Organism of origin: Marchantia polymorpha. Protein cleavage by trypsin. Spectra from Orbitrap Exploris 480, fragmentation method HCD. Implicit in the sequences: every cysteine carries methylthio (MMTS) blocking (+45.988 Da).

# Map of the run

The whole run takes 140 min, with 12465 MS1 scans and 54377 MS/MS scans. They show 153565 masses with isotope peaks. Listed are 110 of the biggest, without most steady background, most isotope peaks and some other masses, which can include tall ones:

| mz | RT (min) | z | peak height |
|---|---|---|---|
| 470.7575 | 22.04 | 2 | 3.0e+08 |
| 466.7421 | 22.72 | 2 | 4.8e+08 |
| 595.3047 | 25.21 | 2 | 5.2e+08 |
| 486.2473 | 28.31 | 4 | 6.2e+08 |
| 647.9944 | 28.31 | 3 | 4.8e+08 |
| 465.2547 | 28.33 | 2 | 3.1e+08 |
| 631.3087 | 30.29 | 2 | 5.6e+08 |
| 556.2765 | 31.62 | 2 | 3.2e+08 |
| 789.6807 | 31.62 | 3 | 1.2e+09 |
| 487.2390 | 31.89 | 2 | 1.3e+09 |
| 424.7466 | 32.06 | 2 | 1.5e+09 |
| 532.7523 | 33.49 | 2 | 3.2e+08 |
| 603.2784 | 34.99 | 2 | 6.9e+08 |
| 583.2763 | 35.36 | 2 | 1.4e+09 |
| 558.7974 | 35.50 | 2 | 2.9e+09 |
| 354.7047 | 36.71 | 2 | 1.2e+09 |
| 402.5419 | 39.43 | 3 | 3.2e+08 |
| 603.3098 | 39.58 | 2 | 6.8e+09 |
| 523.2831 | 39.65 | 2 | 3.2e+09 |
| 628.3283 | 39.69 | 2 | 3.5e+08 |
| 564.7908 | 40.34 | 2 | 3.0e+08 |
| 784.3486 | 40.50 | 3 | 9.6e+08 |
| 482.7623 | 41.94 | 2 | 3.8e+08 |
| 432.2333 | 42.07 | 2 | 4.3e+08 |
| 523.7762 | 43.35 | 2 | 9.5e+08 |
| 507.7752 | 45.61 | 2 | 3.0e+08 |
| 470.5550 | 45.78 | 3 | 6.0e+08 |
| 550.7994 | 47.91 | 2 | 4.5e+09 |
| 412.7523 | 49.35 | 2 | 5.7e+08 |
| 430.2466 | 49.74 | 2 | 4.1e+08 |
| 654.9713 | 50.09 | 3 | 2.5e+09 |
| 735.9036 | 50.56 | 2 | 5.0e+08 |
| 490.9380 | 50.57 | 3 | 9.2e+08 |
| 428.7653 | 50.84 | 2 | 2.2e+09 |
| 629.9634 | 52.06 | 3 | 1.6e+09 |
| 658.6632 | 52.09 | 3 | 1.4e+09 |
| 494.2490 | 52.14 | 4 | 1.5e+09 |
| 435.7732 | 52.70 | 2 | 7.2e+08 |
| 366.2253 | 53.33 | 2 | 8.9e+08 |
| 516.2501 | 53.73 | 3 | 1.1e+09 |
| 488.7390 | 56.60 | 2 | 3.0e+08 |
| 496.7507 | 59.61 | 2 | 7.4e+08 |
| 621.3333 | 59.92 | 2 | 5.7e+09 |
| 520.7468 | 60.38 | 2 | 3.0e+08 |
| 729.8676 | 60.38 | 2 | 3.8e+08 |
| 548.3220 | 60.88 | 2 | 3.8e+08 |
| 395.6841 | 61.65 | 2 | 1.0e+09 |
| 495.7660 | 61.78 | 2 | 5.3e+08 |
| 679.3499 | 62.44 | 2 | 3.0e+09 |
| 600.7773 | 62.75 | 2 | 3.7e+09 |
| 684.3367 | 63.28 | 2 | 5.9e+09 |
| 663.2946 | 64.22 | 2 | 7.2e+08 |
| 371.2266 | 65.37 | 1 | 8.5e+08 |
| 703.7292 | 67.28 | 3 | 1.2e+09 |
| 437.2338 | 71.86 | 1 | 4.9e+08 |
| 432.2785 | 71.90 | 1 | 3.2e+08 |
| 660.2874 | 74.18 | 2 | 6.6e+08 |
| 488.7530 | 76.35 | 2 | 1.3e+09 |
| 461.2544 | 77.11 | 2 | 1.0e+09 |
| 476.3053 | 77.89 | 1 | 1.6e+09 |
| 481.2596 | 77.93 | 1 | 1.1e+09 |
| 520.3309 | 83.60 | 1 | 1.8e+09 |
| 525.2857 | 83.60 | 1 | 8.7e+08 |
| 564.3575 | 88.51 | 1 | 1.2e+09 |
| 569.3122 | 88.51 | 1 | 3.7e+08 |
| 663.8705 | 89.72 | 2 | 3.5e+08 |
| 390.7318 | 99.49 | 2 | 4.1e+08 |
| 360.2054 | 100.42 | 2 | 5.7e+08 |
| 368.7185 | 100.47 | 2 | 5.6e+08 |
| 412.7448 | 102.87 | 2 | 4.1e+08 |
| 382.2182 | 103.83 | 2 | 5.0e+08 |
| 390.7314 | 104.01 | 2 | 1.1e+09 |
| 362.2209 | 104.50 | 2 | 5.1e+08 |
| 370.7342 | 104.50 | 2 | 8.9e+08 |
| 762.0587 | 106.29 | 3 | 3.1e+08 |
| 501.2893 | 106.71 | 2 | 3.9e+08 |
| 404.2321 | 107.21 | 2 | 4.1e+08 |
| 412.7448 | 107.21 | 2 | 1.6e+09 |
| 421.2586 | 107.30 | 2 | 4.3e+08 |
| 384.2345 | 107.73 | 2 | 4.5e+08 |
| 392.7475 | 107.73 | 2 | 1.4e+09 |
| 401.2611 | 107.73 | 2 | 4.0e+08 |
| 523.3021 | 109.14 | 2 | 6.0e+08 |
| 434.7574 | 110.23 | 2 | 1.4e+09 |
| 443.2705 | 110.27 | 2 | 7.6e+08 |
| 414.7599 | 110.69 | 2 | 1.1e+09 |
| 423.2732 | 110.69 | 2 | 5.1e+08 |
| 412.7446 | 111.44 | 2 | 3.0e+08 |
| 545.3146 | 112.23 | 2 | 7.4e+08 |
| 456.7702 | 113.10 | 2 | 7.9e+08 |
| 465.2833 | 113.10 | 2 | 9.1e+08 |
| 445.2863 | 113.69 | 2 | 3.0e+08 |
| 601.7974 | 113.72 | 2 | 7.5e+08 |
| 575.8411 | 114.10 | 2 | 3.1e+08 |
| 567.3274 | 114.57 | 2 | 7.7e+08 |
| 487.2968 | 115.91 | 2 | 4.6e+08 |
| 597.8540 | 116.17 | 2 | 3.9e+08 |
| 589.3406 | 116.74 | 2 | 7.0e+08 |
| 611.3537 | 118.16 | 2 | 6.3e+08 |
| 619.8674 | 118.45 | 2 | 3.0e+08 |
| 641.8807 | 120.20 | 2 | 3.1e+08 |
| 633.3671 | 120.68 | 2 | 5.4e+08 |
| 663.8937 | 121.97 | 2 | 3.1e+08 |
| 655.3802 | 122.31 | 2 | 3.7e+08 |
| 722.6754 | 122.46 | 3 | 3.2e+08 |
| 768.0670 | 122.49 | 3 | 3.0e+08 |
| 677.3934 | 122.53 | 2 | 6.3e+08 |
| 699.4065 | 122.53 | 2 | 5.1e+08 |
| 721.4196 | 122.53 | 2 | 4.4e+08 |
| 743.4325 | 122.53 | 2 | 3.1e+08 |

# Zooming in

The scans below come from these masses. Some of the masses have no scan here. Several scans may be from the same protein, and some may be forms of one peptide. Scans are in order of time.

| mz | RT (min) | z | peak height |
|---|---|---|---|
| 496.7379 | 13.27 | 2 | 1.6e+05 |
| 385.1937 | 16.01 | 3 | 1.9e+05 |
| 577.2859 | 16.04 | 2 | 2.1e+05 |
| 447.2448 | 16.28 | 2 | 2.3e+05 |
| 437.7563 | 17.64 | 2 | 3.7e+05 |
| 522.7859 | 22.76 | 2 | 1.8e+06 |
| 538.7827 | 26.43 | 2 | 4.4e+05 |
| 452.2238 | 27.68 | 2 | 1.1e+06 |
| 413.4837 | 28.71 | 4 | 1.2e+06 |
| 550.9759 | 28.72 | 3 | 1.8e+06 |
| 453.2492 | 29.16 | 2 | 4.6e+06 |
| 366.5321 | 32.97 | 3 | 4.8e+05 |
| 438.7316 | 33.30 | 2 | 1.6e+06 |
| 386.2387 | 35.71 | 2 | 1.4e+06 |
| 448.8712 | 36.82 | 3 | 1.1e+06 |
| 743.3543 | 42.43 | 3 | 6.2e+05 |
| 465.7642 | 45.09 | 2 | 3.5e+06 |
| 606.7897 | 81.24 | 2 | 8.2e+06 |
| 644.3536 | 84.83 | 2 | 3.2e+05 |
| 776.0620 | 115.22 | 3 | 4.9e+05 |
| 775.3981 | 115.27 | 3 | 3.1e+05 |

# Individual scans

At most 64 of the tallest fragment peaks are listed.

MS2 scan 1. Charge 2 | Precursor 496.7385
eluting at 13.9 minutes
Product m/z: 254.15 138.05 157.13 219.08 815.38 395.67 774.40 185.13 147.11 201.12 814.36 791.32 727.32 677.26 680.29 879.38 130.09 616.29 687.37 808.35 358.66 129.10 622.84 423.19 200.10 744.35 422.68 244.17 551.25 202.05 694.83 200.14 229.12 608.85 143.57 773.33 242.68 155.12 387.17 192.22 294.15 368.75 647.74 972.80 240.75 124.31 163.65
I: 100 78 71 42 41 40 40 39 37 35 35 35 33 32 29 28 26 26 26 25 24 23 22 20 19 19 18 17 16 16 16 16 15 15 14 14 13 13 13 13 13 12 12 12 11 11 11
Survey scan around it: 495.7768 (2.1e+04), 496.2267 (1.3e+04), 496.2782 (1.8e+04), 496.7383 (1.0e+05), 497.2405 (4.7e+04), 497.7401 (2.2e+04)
Assignments: y1 +K = 147.11, y3 +M[+15.9949]E = 423.19, y4 +Q = 551.25, y5 +E = 680.29, y6 +Q = 808.35, y7 +A = 879.38, b2 +LA = 185.13, y1-H2O = 129.10, y1-NH3 = 130.09, y5-CH4SO = 616.29, y6-CH4SO = 744.35, y6-NH3 = 791.32, y6-H2O²⁺ = 395.67, a2 = 157.13
Matches:
* LAQEQM[+15.9949]EK (almost certain)
Source protein: Transcription initiation factor TFIID subunit 1 (Mp_5g22790, A0AAF6BL89)

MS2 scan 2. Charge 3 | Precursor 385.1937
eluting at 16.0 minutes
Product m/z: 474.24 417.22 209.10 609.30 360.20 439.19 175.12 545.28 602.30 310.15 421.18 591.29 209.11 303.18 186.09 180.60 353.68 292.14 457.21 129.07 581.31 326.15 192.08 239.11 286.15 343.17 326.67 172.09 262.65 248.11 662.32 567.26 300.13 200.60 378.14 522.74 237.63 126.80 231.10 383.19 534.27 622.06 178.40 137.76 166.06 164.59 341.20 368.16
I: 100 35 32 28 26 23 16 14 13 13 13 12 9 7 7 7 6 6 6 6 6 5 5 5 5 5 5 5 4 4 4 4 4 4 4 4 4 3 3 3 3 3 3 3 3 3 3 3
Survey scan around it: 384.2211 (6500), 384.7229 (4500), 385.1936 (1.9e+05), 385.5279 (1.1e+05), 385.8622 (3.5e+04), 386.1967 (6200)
Assignments: y1 +R = 175.12, y2 +Q = 303.18, y3 +G = 360.20, y3²⁺ = 180.60, y4 +G = 417.22, y4²⁺ = 209.11, y5 +G = 474.24, y5²⁺ = 237.63, y6 +A = 545.28, y7 +G = 602.30, b2 +AH = 209.10, b3 +T = 310.15, b4 +E = 439.19, b6 +LG = 609.30, y2-NH3 = 286.15, y3-NH3 = 343.17, y3-NH3²⁺ = 172.09, y4-NH3²⁺ = 200.60, y5-NH3 = 457.21, b3-H2O = 292.14, b4-H2O = 421.18, b5-H2O = 534.27, b6-H2O = 591.29, b7-H2O = 662.32, a6 = 581.31, int GA = 129.07, int GQ = 186.09, int TE = 231.10, int HT = 239.11, int GGGQ = 300.13, int HTE = 368.16
Matches:
* AHTELGAGGGQR (almost certain)
Source protein: Transcription initiation factor TFIID subunit 1 (Mp_5g22790, A0AAF6BL89)

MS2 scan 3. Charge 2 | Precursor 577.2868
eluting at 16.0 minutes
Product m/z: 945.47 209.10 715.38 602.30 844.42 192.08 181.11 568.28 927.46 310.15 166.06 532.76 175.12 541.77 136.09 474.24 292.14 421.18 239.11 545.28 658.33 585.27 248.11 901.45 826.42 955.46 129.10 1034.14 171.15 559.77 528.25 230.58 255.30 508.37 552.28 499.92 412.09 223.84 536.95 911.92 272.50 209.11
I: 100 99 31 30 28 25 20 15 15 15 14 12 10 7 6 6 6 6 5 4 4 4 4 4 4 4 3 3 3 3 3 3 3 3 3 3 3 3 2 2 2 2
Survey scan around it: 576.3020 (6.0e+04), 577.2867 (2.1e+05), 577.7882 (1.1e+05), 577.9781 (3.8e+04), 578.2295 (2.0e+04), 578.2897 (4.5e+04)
Same neutral mass as scan 2, at another charge and at about the same time. Shared peaks include scan 2's b2, b3, y1, y5, y6 and y7.
Assignments: y1 +R = 175.12, y5 = 474.24, y6 +A = 545.28, y7 +G = 602.30, y8 +L = 715.38, y9 +E = 844.42, y10 +T = 945.47, y11²⁺ +H = 541.77, b2 +AH = 209.10, b3 +T = 310.15, b5 +EL = 552.28, y6-NH3 = 528.25, y7-NH3 = 585.27, y9-H2O = 826.42, y10-H2O = 927.46, y11-H2O²⁺ = 532.76, b3-H2O = 292.14, b4-H2O = 421.18, a2 = 181.11, parent-H2O²⁺ = 568.28, int HT = 239.11
Matches:
* AHTELGAGGGQR (almost certain)
Source protein: Transcription initiation factor TFIID subunit 1 (Mp_5g22790, A0AAF6BL89)

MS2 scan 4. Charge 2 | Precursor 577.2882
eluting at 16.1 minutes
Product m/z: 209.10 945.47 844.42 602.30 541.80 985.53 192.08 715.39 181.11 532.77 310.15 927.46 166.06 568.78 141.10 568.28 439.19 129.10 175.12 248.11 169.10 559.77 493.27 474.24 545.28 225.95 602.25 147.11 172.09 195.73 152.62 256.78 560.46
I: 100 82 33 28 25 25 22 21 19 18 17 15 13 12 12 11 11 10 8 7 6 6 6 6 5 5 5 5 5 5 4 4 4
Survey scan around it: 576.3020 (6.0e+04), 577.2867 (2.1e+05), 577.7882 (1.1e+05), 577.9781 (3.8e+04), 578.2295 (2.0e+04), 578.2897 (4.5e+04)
The same neutral mass as scan 2, in a different charge state and at about the same time. The peaks in common include scan 2's b2, b3, b4, y1, y5, y6 and y7.
Assignments: y1 +R = 175.12, y5 = 474.24, y6 +A = 545.28, y7 +G = 602.30, y8 +L = 715.39, y9 +E = 844.42, y10 +T = 945.47, b2 +AH = 209.10, b3 +T = 310.15, b4 +E = 439.19, y10-H2O = 927.46, y11-H2O²⁺ = 532.77, a2 = 181.11, parent-H2O²⁺ = 568.28, parent-H2O²⁺ iso1 = 568.78
Matches:
* AHTELGAGGGQR (almost certain)
Source protein: Transcription initiation factor TFIID subunit 1 (Mp_5g22790, A0AAF6BL89)

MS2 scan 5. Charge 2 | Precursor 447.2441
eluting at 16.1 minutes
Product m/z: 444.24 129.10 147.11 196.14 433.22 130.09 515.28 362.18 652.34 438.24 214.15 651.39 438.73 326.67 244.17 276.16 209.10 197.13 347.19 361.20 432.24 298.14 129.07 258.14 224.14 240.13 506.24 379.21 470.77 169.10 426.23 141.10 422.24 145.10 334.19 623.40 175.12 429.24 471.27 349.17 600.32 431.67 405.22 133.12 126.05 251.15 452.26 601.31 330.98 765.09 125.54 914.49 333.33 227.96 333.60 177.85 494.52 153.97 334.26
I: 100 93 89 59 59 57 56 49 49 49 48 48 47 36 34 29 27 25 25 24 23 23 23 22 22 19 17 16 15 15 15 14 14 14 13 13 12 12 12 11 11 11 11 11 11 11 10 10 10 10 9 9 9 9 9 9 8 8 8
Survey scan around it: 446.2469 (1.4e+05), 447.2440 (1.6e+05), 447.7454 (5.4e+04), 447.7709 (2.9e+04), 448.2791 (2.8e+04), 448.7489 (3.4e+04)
Assignments: y1 +K = 147.11, y2 +E = 276.16, y3 +A = 347.19, y4 +P = 444.24, y5 +A = 515.28, y5²⁺ = 258.14, y6 +H = 652.34, y6²⁺ = 326.67, b3 +QIH = 379.21, y1-H2O = 129.10, y1-NH3 = 130.09, y4-H2O = 426.23, b2-H2O = 224.14, b3-H2O = 361.20, b3-NH3 = 362.18, b4-H2O = 432.24, b4-NH3 = 433.22, b6-H2O = 600.32, b6-NH3 = 601.31, a2 = 214.15, parent-H2O²⁺ = 438.24, parent-NH3²⁺ = 438.73, int AP-CO = 141.10, int AP = 169.10, int HA = 209.10, int APA = 240.13, int IH = 251.15, int PAE = 298.14
Matches:
* QIHAPAEK (almost certain)
Source protein: Transcription initiation factor TFIID subunit 1 (Mp_5g22790, A0AAF6BL89)

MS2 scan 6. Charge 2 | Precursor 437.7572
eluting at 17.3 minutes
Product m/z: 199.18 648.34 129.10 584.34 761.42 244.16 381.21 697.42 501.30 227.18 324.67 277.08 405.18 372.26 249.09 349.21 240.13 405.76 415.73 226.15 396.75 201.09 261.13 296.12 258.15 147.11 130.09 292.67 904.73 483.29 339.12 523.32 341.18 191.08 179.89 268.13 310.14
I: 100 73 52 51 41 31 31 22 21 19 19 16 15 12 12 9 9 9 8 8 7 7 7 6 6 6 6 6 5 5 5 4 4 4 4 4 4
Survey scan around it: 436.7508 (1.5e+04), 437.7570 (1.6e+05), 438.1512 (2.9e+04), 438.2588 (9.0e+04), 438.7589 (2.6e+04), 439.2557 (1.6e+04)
Assignments: y1 +K = 147.11, y2 +P = 244.16, y3 +K = 372.26, y4 +E = 501.30, y5 +M[+15.9949] = 648.34, y5²⁺ = 324.67, y6 +L = 761.42, y6²⁺ = 381.21, b2 +LL = 227.18, y1-H2O = 129.10, y1-NH3 = 130.09, y2-H2O = 226.15, y4-H2O = 483.29, y5-CH4SO = 584.34, y5-CH4SO²⁺ = 292.67, y6-CH4SO = 697.42, y6-CH4SO²⁺ = 349.21, a2 = 199.18, parent-CH4SO²⁺ = 405.76, int EK-H2O = 240.13, int M[+15.9949]E-CO = 249.09, int EK = 258.15, int LM[+15.9949] = 261.13, int M[+15.9949]E = 277.08, int M[+15.9949]EK = 405.18
Matches:
* LLM[+15.9949]EKPK (almost certain)
Source protein: Transcription initiation factor TFIID subunit 1 (Mp_5g22790, A0AAF6BL89)

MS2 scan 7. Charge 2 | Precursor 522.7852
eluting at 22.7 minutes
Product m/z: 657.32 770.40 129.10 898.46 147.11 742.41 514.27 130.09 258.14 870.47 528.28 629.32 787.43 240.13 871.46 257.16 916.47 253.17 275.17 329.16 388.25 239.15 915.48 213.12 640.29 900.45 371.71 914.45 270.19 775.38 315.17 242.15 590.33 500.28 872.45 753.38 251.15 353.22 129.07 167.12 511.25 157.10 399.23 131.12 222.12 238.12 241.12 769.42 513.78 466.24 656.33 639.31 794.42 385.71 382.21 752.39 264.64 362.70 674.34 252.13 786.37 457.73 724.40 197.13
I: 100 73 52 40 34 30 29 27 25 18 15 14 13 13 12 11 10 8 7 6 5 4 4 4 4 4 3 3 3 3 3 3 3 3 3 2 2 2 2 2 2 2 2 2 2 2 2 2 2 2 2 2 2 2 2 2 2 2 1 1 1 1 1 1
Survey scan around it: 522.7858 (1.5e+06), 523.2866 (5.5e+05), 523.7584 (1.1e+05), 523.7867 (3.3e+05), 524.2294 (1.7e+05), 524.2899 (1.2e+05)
Assignments: y1 +K = 147.11, y2 +Q = 275.17, y3 +L = 388.25, y6 +EEE = 775.38, y7²⁺ +R = 466.24, b2 +IR = 270.19, b3 +E = 399.23, b4 +E = 528.28, b4²⁺ = 264.64, b5 +E = 657.32, b5²⁺ = 329.16, b6 +L = 770.40, b6²⁺ = 385.71, b7 +Q = 898.46, y1-H2O = 129.10, y1-NH3 = 130.09, y2-H2O = 257.16, y2-NH3 = 258.14, y7-NH3 = 914.45, y7-NH3²⁺ = 457.73, b2-NH3 = 253.17, b3-NH3 = 382.21, b4-NH3 = 511.25, b5-H2O = 639.31, b5-NH3 = 640.29, b6-H2O = 752.39, b6-NH3 = 753.38, a4 = 500.28, a5 = 629.32, a6 = 742.41, a7 = 870.47, parent-H2O²⁺ = 513.78, parent-NH3²⁺ = 514.27, int LQ = 242.15
Matches:
* IREEELQK (almost certain)
Source protein: Transcription initiation factor TFIID subunit 1 (Mp_5g22790, A0AAF6BL89)

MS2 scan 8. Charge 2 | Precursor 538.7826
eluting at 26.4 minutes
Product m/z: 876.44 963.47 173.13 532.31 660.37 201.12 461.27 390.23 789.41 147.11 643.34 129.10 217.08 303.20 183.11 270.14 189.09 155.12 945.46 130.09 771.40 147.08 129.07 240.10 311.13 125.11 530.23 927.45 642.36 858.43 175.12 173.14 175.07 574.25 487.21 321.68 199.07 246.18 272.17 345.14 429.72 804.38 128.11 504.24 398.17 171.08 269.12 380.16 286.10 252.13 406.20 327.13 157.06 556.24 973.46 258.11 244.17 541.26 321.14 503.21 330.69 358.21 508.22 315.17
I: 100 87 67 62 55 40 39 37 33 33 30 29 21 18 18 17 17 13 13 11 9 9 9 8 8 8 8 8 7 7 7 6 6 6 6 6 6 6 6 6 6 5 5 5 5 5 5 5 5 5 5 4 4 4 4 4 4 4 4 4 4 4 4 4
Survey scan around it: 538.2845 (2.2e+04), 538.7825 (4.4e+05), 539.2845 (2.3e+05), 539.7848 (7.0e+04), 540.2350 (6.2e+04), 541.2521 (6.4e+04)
Assignments: y1 +K = 147.11, y2 +V = 246.18, y3 +G = 303.20, y4 +S = 390.23, y5 +A = 461.27, y6 +A = 532.31, y7 +Q = 660.37, y7²⁺ = 330.69, y8 +E = 789.41, y9 +S = 876.44, y10 +S = 963.47, b2 +LS = 201.12, y1-H2O = 129.10, y1-NH3 = 130.09, y7-H2O = 642.36, y7-NH3 = 643.34, y7-H2O²⁺ = 321.68, y8-H2O = 771.40, y9-H2O = 858.43, y9-H2O²⁺ = 429.72, y10-H2O = 945.46, b2-H2O = 183.11, b3-H2O = 270.14, a2 = 173.13, int SS-CO = 147.08, int SS-H2O = 157.06, int SS = 175.07, int SE-CO = 189.09, int SE-H2O = 199.07, int SE = 217.08, int EQ-H2O = 240.10, int EQ = 258.11, int ASGV = 315.17, int SEQ-H2O = 327.13, int SEQ = 345.14
Matches:
* LSSEQAASGVK (almost certain)
Source protein: Transcription initiation factor TFIID subunit 1 (Mp_5g22790, A0AAF6BL89)

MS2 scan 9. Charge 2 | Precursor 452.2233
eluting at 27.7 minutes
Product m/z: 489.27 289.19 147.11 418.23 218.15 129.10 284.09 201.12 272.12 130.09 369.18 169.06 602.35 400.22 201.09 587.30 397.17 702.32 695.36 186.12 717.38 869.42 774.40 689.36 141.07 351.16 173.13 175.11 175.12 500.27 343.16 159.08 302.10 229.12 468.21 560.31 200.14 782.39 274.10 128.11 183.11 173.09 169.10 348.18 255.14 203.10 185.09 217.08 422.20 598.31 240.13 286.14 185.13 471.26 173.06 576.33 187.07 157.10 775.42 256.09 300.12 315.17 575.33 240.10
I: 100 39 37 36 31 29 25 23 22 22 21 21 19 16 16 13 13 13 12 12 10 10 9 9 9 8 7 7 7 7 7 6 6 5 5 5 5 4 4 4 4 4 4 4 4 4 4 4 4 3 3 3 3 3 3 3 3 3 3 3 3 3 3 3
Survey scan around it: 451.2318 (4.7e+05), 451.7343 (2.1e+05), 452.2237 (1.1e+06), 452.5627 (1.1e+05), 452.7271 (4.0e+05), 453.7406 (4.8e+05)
Assignments: y1 +K = 147.11, y2 +A = 218.15, y3 +A = 289.19, y4 +E = 418.23, y5 +A = 489.27, y6 +L = 602.35, y7 +D = 717.38, y8 +G = 774.40, b2 +EG = 187.07, b3 +D = 302.10, y1-H2O = 129.10, y1-NH3 = 130.09, y2-H2O = 200.14, y2-NH3 = 201.12, y4-H2O = 400.22, y5-H2O = 471.26, b2-H2O = 169.06, b3-H2O = 284.09, b4-H2O = 397.17, b5-H2O = 468.21, a2 = 159.08, a3 = 274.10, int GD = 173.06, int AE-CO = 173.09, int LA = 185.13, int AE = 201.09, int DL = 229.12, int AEA = 272.12, int GDL = 286.14, int AEAA = 343.16
Matches:
* EGDLAEAAK (almost certain)
Source protein: Transcription initiation factor TFIID subunit 1 (Mp_5g22790, A0AAF6BL89)

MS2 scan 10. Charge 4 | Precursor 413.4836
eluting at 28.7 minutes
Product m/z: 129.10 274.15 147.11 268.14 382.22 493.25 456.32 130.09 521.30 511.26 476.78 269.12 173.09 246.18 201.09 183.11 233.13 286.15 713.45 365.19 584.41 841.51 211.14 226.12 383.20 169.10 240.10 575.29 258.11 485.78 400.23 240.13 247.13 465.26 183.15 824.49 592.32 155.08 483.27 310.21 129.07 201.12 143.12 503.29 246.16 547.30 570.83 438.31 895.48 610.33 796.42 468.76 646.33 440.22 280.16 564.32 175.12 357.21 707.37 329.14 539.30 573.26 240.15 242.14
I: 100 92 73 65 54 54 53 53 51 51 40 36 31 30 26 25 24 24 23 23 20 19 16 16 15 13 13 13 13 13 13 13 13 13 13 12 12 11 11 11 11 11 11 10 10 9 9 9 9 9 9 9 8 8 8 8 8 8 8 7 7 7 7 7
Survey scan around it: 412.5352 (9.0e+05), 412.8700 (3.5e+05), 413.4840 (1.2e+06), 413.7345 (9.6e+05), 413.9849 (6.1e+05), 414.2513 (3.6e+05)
Assignments: y1 +K = 147.11, y2 +V = 246.18, y4 +PI = 456.32, y5 +K = 584.41, y6 +E = 713.45, y7 +Q = 841.51, y8²⁺ +E = 485.78, y9²⁺ +A = 521.30, y10²⁺ +V = 570.83, b2 +ER = 286.15, b3 +P = 383.20, b4 +Q = 511.26, b5 +V = 610.33, y1-H2O = 129.10, y1-NH3 = 130.09, y4-H2O = 438.31, y7-NH3 = 824.49, y8-H2O²⁺ = 476.78, b2-H2O = 268.14, b2-NH3 = 269.12, b3-H2O = 365.19, b4-H2O = 493.25, b4-H2O²⁺ = 247.13, b5-H2O = 592.32, a4 = 483.27, int AE-CO = 173.09, int PI-CO = 183.15, int AE = 201.09, int PI = 211.14, int PQ = 226.12, int EQ-H2O = 240.10, int EQ = 258.11, int PIV = 310.21, int AEQ = 329.14, int RPQ = 382.22
Matches:
* ERPQVAEQEKPIVK (almost certain)
Source protein: Transcription initiation factor TFIID subunit 1 (Mp_5g22790, A0AAF6BL89)

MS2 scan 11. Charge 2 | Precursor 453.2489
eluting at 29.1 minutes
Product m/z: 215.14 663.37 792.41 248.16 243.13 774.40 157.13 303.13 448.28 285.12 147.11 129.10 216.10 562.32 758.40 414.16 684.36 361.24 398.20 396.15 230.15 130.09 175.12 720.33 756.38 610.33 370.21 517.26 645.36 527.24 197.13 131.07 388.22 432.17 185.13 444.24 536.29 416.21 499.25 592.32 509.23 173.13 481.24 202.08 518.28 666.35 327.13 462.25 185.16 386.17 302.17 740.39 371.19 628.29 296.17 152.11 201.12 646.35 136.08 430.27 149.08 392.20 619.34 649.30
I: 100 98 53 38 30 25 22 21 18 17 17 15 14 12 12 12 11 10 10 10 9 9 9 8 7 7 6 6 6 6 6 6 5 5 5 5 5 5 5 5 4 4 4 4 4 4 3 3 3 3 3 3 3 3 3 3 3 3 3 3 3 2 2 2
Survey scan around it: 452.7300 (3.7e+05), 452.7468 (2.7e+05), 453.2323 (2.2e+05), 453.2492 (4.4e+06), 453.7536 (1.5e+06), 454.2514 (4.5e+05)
Assignments: y1 +K = 147.11, y2 +T = 248.16, y3 +I = 361.24, y4 +S = 448.28, y5 +N = 562.32, y6 +T = 663.37, y7 +E = 792.41, b2 +LE = 243.13, y1-H2O = 129.10, y1-NH3 = 130.09, y2-H2O = 230.15, y4-H2O = 430.27, y6-H2O = 645.36, y7-H2O = 774.40, b5-H2O = 527.24, a2 = 215.14, parent-H2O²⁺ = 444.24, int SI-CO = 173.13, int SI = 201.12, int NS = 202.08, int TN = 216.10, int TNS-H2O = 285.12, int SIT = 302.17, int TNS = 303.13, int TNSI = 416.21, int ETNS = 432.17
Matches:
* LETNSITK (almost certain)
Source protein: Transcription initiation factor TFIID subunit 1 (Mp_5g22790, A0AAF6BL89)

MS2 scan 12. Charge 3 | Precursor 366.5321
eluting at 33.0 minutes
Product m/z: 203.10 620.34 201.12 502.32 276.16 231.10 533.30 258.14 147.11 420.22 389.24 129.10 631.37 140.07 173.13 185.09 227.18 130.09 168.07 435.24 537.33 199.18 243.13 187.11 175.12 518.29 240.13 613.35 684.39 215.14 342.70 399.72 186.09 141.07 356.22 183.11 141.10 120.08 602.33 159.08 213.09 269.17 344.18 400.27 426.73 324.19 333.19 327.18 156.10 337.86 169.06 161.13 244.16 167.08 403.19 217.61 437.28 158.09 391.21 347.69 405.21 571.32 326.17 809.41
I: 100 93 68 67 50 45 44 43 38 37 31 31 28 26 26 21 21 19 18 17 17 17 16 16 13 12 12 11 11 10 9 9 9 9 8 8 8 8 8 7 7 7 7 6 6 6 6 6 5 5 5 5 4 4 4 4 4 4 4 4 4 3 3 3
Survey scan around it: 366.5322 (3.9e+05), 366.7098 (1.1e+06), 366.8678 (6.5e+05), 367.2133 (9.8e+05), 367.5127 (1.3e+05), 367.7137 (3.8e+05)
Assignments: y1 +K = 147.11, y2 +P = 244.16, y3 +R = 400.27, y4 +H = 537.33, y4²⁺ = 269.17, y5 +F = 684.39, y5²⁺ = 342.70, y6²⁺ +N = 399.72, y7²⁺ +A = 435.24, y1-H2O = 129.10, y1-NH3 = 130.09, y6-NH3²⁺ = 391.21, y7-NH3²⁺ = 426.73, a2 = 201.12, Imm-F = 120.08
Matches:
* DLANFHRPK (almost certain)
Source protein: Transcription initiation factor TFIID subunit 1 (Mp_5g22790, A0AAF6BL89)

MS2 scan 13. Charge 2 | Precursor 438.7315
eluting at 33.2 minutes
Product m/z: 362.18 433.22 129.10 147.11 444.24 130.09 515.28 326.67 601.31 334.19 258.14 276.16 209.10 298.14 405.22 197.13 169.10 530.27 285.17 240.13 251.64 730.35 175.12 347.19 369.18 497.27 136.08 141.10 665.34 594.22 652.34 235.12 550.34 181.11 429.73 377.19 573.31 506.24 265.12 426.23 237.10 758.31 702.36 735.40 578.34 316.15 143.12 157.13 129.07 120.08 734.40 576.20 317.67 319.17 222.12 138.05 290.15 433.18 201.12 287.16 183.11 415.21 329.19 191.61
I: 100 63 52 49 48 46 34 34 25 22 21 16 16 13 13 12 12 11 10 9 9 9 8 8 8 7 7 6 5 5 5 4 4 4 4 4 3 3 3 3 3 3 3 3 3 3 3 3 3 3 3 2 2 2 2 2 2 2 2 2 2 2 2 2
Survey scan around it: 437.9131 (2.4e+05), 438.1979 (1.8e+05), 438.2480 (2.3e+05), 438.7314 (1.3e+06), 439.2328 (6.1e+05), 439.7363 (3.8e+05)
Compared with scan 5, this peptide measures about 17.03 Da lighter. The peaks in common include scan 5's y1, y2, y3, y4, y5, y5²⁺, y6 and y6²⁺. Shifted by that mass: that scan's b3 to 362.18.
Assignments: y1 +K = 147.11, y2 +E = 276.16, y3 +A = 347.19, y4 +P = 444.24, y5 +A = 515.28, y5²⁺ = 258.14, y6 +H = 652.34, y6²⁺ = 326.67, b3 +[-17.0265]-QIH = 362.18, b4 +A = 433.22, b5 +P = 530.27, b6 +A = 601.31, b7 +E = 730.35, y1-H2O = 129.10, y1-NH3 = 130.09, y4-H2O = 426.23, y5-H2O = 497.27, y6-H2O²⁺ = 317.67, b4-H2O = 415.21, a2 = 197.13, a3 = 334.19, a4 = 405.22, a6 = 573.31, a7 = 702.36, parent-H2O²⁺ = 429.73, int AP-CO = 141.10, int AP = 169.10, int HA-CO = 181.11, int HA = 209.10, int APA = 240.13, int PAE = 298.14, int APAE = 369.18, int HAPA = 377.19
Matches:
* [-17.0265]-QIHAPAEK (almost certain)
Source protein: Transcription initiation factor TFIID subunit 1 (Mp_5g22790, A0AAF6BL89)

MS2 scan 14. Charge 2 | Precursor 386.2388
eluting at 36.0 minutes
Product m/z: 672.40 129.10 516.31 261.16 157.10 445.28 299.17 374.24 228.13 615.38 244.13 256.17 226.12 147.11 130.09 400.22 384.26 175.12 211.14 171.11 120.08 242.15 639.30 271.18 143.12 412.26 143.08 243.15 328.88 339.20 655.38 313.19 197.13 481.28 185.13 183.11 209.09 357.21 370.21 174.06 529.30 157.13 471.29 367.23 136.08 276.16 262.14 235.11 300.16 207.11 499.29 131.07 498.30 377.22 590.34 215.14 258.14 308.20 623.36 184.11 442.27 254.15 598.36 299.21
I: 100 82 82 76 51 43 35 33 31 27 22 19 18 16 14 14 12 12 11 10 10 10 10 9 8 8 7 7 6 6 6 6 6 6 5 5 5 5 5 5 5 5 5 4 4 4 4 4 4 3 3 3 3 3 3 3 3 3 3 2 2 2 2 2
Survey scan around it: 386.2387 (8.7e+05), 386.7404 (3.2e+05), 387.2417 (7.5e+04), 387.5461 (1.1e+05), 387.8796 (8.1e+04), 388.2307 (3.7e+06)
Assignments: y1 +K = 147.11, y2 +N = 261.16, y3 +L = 374.24, y4 +A = 445.28, y5 +A = 516.31, y6 +V = 615.38, y6²⁺ = 308.20, y7 +G = 672.40, b2 +VG = 157.10, b3 +V = 256.17, y1-NH3 = 130.09, y2-H2O = 243.15, y2-NH3 = 244.13, y3-NH3 = 357.21, y5-NH3 = 499.29, y6-NH3 = 598.36, y7-NH3 = 655.38, a2 = 129.10, int AA = 143.08, int VA-CO = 143.12, int AL-CO = 157.13, int VA = 171.11, int AL = 185.13, int LN = 228.13, int VAA = 242.15, int ALN = 299.17, int AALN = 370.21
Matches:
* VGVAALNK (almost certain)
Source protein: Transcription initiation factor TFIID subunit 1 (Mp_5g22790, A0AAF6BL89)

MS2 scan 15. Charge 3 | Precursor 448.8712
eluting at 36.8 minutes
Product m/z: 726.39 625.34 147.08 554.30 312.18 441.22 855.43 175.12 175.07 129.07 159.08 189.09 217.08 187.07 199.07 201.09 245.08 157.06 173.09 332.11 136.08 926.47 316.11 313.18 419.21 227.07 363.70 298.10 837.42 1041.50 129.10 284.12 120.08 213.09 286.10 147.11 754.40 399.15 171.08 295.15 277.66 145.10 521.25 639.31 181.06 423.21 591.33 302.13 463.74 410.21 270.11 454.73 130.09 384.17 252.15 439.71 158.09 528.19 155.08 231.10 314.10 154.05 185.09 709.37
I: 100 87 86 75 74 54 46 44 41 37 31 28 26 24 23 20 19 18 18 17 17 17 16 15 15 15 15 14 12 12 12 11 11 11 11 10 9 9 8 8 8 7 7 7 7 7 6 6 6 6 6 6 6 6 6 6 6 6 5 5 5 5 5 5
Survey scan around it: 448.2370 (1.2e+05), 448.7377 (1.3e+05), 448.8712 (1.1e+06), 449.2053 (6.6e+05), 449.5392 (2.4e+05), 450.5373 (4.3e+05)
Assignments: y1 +R = 175.12, y2 +H = 312.18, y3 +E = 441.22, y4 +L = 554.30, y4²⁺ = 277.66, y5 +A = 625.34, y5²⁺ = 313.18, y6 +T = 726.39, y6²⁺ = 363.70, y7 +E = 855.43, y8 +A = 926.47, y8²⁺ = 463.74, y9 +D = 1041.50, y9²⁺ = 521.25, b2 +SS = 175.07, y1-NH3 = 158.09, y2-NH3 = 295.15, y3-H2O = 423.21, y6-NH3 = 709.37, y7-H2O = 837.42, y7-H2O²⁺ = 419.21, y8-H2O²⁺ = 454.73, b2-H2O = 157.06, b3-H2O = 286.10, a2 = 147.08, int TA-CO = 145.10, int TA-H2O = 155.08, int DA-CO = 159.08, int TA = 173.09, int DA = 187.07, int SE-CO = 189.09, int SE-H2O = 199.07, int AE = 201.09, int ET-H2O = 213.09, int SE = 217.08, int ED-H2O = 227.07, int ET = 231.10, int ED = 245.08, int AET-H2O = 284.12, int EDA-H2O = 298.10, int AET = 302.13, int SED-H2O = 314.10, int EDA = 316.11, int SED = 332.11
Matches:
* SSEDAETALEHR (almost certain)
Source protein: Transcription initiation factor TFIID subunit 1 (Mp_5g22790, A0AAF6BL89)

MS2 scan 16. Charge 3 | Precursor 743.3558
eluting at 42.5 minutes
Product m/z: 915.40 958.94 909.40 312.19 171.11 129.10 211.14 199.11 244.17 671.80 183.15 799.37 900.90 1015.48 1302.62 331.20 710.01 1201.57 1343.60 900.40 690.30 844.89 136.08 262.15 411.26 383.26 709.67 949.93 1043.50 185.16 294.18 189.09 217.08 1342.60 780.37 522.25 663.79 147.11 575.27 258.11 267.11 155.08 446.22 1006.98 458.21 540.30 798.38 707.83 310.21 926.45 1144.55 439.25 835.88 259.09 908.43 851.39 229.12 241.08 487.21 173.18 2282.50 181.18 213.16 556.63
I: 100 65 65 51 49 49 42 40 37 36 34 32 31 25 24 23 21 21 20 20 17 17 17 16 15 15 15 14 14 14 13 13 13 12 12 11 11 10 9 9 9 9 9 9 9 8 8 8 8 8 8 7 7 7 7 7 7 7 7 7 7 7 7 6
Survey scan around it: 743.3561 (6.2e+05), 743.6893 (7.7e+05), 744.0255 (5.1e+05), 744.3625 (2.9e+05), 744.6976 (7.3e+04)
Assignments: y1 +K = 147.11, y2 +P = 244.17, y3 +S = 331.20, y4 +D = 446.22, y5 +E = 575.27, y6 +D = 690.30, y8 +PQ = 915.40, y8²⁺ = 458.21, y9 +K = 1043.50, y9²⁺ = 522.25, y10 +T = 1144.55, y11 +G = 1201.57, y12 +T = 1302.62, y14²⁺ +EQ = 780.37, y15²⁺ +E = 844.89, y16²⁺ +E = 909.40, y17²⁺ +V = 958.94, y18²⁺ +L = 1015.48, y19³⁺ +P = 709.67, b2 +TP = 199.11, b3 +L = 312.19, b4 +V = 411.26, b5 +E = 540.30, b7 +EE = 798.38, b8 +Q = 926.45, y1-H2O = 129.10, y15-H2O²⁺ = 835.88, y16-H2O²⁺ = 900.40, y16-NH3²⁺ = 900.90, y17-H2O²⁺ = 949.93, y18-NH3²⁺ = 1006.98, b3-H2O = 294.18, b8-H2O = 908.43, a2 = 171.11, a4 = 383.26, int PL-CO = 183.15, int LV-CO = 185.16, int PL = 211.14, int LV = 213.16, int VE = 229.12, int EE-H2O = 241.08, int EQ = 258.11, int EE = 259.09, int PLV = 310.21, int PLVE = 439.25, int VEEE = 487.21, y19³⁺ iso1 = 710.01
Matches:
* TPLVEEEQTGTKPQDEDSPK (almost certain)
Source protein: Transcription initiation factor TFIID subunit 1 (Mp_5g22790, A0AAF6BL89)

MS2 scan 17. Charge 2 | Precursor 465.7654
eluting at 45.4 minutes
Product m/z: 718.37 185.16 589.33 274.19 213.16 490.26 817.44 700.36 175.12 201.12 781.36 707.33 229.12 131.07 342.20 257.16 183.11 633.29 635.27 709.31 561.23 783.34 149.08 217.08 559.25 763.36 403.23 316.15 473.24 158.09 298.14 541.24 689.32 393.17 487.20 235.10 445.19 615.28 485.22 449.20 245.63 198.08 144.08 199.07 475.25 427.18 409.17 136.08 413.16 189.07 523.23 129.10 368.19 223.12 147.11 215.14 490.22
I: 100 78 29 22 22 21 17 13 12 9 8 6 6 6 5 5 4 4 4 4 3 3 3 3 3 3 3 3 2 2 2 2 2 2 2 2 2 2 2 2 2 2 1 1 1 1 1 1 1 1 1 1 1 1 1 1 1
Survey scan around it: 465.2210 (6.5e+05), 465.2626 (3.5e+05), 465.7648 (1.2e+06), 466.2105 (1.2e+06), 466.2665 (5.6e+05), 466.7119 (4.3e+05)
Assignments: y1 +R = 175.12, y2 +V = 274.19, y3 +E = 403.23, y4 +S = 490.26, y4²⁺ = 245.63, y5 +V = 589.33, y6 +E = 718.37, y7 +V = 817.44, b2 +LV = 213.16, b3 +E = 342.20, y1-NH3 = 158.09, y2-NH3 = 257.16, y4-NH3 = 473.24, y6-H2O = 700.36, a2 = 185.16, int SE-H2O = 199.07, int VE-CO = 201.12, int SE = 217.08, int VE = 229.12, int EVS-H2O = 298.14, int EVS = 316.15, int EVSE = 445.19
Matches:
* LVEVSEVR (almost certain)
Source protein: Transcription initiation factor TFIID subunit 1 (Mp_5g22790, A0AAF6BL89)

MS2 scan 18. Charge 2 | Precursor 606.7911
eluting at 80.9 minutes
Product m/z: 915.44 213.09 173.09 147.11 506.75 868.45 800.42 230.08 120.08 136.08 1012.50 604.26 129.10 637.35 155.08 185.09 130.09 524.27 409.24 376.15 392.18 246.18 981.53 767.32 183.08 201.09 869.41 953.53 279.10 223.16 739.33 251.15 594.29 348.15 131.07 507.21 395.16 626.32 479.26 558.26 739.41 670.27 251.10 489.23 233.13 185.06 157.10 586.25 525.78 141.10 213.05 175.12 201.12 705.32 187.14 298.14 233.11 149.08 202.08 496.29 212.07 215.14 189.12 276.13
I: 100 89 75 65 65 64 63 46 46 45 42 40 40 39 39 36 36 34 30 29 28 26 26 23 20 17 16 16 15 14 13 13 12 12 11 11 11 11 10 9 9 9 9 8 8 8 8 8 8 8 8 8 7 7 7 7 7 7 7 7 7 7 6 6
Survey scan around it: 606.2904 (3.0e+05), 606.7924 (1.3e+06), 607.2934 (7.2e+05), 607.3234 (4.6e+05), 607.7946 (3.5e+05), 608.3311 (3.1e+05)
Assignments: y1 +K = 147.11, y2 +V = 246.18, y3 +Y = 409.24, y4 +D = 524.27, y5 +L = 637.35, y6 +Y = 800.42, y7 +D = 915.44, y8 +P = 1012.50, y8²⁺ = 506.75, b2 +EA = 201.09, b3 +P = 298.14, y1-H2O = 129.10, y1-NH3 = 130.09, b2-H2O = 183.08, b4-H2O = 395.16, a2 = 173.09, int PD-CO = 185.09, int PD = 213.09, int DY-CO = 251.10, int DY = 279.10, int PDY = 376.15, int DYL = 392.18, int PDYL = 489.23, int DYLD = 507.21, int PDYLD = 604.26, int PDYLDY = 767.32, Imm-Y = 136.08
Matches:
* EAPDYLDYVK (almost certain)
Source protein: Transcription initiation factor TFIID subunit 1 (Mp_5g22790, A0AAF6BL89)

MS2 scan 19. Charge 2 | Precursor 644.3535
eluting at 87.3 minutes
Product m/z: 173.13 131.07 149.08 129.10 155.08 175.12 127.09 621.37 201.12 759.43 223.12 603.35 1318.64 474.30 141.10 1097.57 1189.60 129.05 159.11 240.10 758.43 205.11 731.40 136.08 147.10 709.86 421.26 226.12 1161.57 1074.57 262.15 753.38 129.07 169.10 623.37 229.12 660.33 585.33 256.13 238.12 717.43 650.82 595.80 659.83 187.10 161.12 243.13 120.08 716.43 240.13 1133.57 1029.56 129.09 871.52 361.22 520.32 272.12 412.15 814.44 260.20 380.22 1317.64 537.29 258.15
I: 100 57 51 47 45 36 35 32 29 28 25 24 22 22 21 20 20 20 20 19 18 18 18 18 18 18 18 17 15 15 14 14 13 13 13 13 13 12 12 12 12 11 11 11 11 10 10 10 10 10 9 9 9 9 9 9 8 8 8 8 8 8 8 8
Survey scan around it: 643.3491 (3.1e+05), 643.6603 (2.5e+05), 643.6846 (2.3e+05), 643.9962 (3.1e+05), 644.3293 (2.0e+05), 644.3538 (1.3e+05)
Assignments: nothing assigned
Matches: unassigned
Some peaks fit a peptide that may have been co-isolated: SLGPASVEDSDLHTVFVR (3+), giving y1 = 175.12, b2 = 201.12, b3 = 258.15, y3 = 421.26, y4 = 520.32, y5 = 621.37, y6 = 758.43, y7 = 871.52, y11 = 1317.64

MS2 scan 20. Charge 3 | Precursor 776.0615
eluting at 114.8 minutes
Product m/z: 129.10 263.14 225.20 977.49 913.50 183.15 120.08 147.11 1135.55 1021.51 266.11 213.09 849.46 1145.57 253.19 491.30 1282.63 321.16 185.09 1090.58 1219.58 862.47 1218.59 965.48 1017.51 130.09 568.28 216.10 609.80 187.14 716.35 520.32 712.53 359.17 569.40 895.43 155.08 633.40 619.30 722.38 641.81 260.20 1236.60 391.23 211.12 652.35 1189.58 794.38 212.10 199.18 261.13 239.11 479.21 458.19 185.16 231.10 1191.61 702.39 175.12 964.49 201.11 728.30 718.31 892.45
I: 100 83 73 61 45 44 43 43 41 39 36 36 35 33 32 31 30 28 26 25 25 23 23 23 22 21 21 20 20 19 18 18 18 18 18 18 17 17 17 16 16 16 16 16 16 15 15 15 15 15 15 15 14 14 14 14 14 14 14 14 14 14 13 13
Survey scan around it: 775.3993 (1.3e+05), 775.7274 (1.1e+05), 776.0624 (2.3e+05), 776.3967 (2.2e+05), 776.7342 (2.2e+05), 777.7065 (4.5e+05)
Assignments: y1 +K = 147.11, y8 = 892.45, b7 = 722.38, b9 +DQ = 965.48, b11 +LG = 1135.55, b11²⁺ = 568.28, y1-H2O = 129.10, y1-NH3 = 130.09, y19-NH3²⁺ = 964.49, a2 = 239.11
Matches:
* EHLSALADQLGPSLVDMELSAK with an M+2 precursor (less likely)
* SQGTTTVTWARRSPPHGAM[+15.9949]LR (less likely)
More than one peptide fits the precursor and some of the fragments.
Source protein: Transcription initiation factor TFIID subunit 1 (Mp_5g22790, A0AAF6BL89), if the peptide is right

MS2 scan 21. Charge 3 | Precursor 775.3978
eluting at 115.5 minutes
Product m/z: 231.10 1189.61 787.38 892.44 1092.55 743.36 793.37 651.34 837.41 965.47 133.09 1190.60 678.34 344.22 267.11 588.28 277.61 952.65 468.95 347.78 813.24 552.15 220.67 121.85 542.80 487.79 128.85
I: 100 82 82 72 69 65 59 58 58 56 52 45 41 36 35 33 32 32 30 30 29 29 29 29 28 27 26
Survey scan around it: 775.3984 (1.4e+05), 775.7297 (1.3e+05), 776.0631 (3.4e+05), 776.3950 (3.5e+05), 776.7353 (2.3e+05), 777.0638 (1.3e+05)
Assignments: y6 = 678.34, y7 +D = 793.37, y8 +V = 892.44, y10 +SL = 1092.55, y11 +P = 1189.61, b2 +EH = 267.11, b6 = 651.34, b8 +AD = 837.41, b9 +Q = 965.47
Matches:
* EHLSALADQLGPSLVDMELSAK (highly likely)
Source protein: Transcription initiation factor TFIID subunit 1 (Mp_5g22790, A0AAF6BL89)

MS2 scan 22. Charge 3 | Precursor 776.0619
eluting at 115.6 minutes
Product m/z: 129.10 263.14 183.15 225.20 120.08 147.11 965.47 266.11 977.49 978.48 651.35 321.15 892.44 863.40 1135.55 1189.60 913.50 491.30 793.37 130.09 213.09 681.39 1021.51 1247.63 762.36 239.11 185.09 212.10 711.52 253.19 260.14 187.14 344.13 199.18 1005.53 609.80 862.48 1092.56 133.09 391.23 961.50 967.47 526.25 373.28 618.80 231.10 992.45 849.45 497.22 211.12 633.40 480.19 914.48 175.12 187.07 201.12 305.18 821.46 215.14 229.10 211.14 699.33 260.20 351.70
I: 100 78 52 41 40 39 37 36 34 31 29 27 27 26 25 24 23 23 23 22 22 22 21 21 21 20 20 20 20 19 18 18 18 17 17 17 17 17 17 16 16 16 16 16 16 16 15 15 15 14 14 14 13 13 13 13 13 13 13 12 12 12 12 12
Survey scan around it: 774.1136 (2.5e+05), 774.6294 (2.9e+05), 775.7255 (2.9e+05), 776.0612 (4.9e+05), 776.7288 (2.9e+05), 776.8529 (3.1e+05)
Assignments: y1 +K = 147.11, y3 +SA = 305.18, y7 = 793.37, y8 +V = 892.44, y9 +L = 1005.53, y10 +S = 1092.56, y11 +P = 1189.60, b6 = 651.35, b9 +ADQ = 965.47, b11 +LG = 1135.55, y1-H2O = 129.10, y1-NH3 = 130.09, y2-NH3 = 201.12, a2 = 239.11
Matches:
* EHLSALADQLGPSLVDMELSAK with an M+2 precursor (highly likely)
Source protein: Transcription initiation factor TFIID subunit 1 (Mp_5g22790, A0AAF6BL89)

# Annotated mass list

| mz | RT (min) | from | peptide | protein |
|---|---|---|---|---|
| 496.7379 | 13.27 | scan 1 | LAQEQM[+15.9949]EK | Transcription initiation factor TFIID subunit 1 (A0AAF6BL89) |
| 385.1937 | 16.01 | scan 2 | AHTELGAGGGQR | Transcription initiation factor TFIID subunit 1 (A0AAF6BL89) |
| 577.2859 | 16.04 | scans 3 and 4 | AHTELGAGGGQR | Transcription initiation factor TFIID subunit 1 (A0AAF6BL89) |
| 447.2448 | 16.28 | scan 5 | QIHAPAEK | Transcription initiation factor TFIID subunit 1 (A0AAF6BL89) |
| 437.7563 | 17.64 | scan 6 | LLM[+15.9949]EKPK | Transcription initiation factor TFIID subunit 1 (A0AAF6BL89) |
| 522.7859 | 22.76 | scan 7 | IREEELQK | Transcription initiation factor TFIID subunit 1 (A0AAF6BL89) |
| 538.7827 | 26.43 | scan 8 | LSSEQAASGVK | Transcription initiation factor TFIID subunit 1 (A0AAF6BL89) |
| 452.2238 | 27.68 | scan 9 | EGDLAEAAK | Transcription initiation factor TFIID subunit 1 (A0AAF6BL89) |
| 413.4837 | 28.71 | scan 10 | ERPQVAEQEKPIVK | Transcription initiation factor TFIID subunit 1 (A0AAF6BL89) |
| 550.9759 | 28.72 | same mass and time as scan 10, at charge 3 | ERPQVAEQEKPIVK | Transcription initiation factor TFIID subunit 1 (A0AAF6BL89) |
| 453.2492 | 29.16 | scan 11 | LETNSITK | Transcription initiation factor TFIID subunit 1 (A0AAF6BL89) |
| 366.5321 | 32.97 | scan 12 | DLANFHRPK | Transcription initiation factor TFIID subunit 1 (A0AAF6BL89) |
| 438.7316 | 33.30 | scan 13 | [-17.0265]-QIHAPAEK | Transcription initiation factor TFIID subunit 1 (A0AAF6BL89) |
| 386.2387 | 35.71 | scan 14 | VGVAALNK | Transcription initiation factor TFIID subunit 1 (A0AAF6BL89) |
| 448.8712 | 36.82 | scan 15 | SSEDAETALEHR | Transcription initiation factor TFIID subunit 1 (A0AAF6BL89) |
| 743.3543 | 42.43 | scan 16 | TPLVEEEQTGTKPQDEDSPK | Transcription initiation factor TFIID subunit 1 (A0AAF6BL89) |
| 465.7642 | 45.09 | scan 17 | LVEVSEVR | Transcription initiation factor TFIID subunit 1 (A0AAF6BL89) |
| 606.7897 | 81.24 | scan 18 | EAPDYLDYVK | Transcription initiation factor TFIID subunit 1 (A0AAF6BL89) |
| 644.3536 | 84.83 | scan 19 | unknown | - |
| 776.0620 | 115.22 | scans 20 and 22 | EHLSALADQLGPSLVDMELSAK with an M+2 precursor | Transcription initiation factor TFIID subunit 1 (A0AAF6BL89) |
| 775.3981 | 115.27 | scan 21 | EHLSALADQLGPSLVDMELSAK | Transcription initiation factor TFIID subunit 1 (A0AAF6BL89) |

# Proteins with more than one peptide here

- Scans 1, 2, 3, 4, 5, 6, 7, 8, 9, 10, 11, 12, 13, 14, 15, 16, 17, 18, 21 and 22: 16 peptides of Transcription initiation factor TFIID subunit 1 (Mp_5g22790, A0AAF6BL89). These scans cover residues 62-83, 192-208, 220-239, 491-502, 685-693, 1210-1228, 1594-1615, 1756-1763, 1859-1866, 1894-1900, 1905-1912, 1937-1948 and 1992-2001 of its 2103 residues. Scan 20 may belong here too.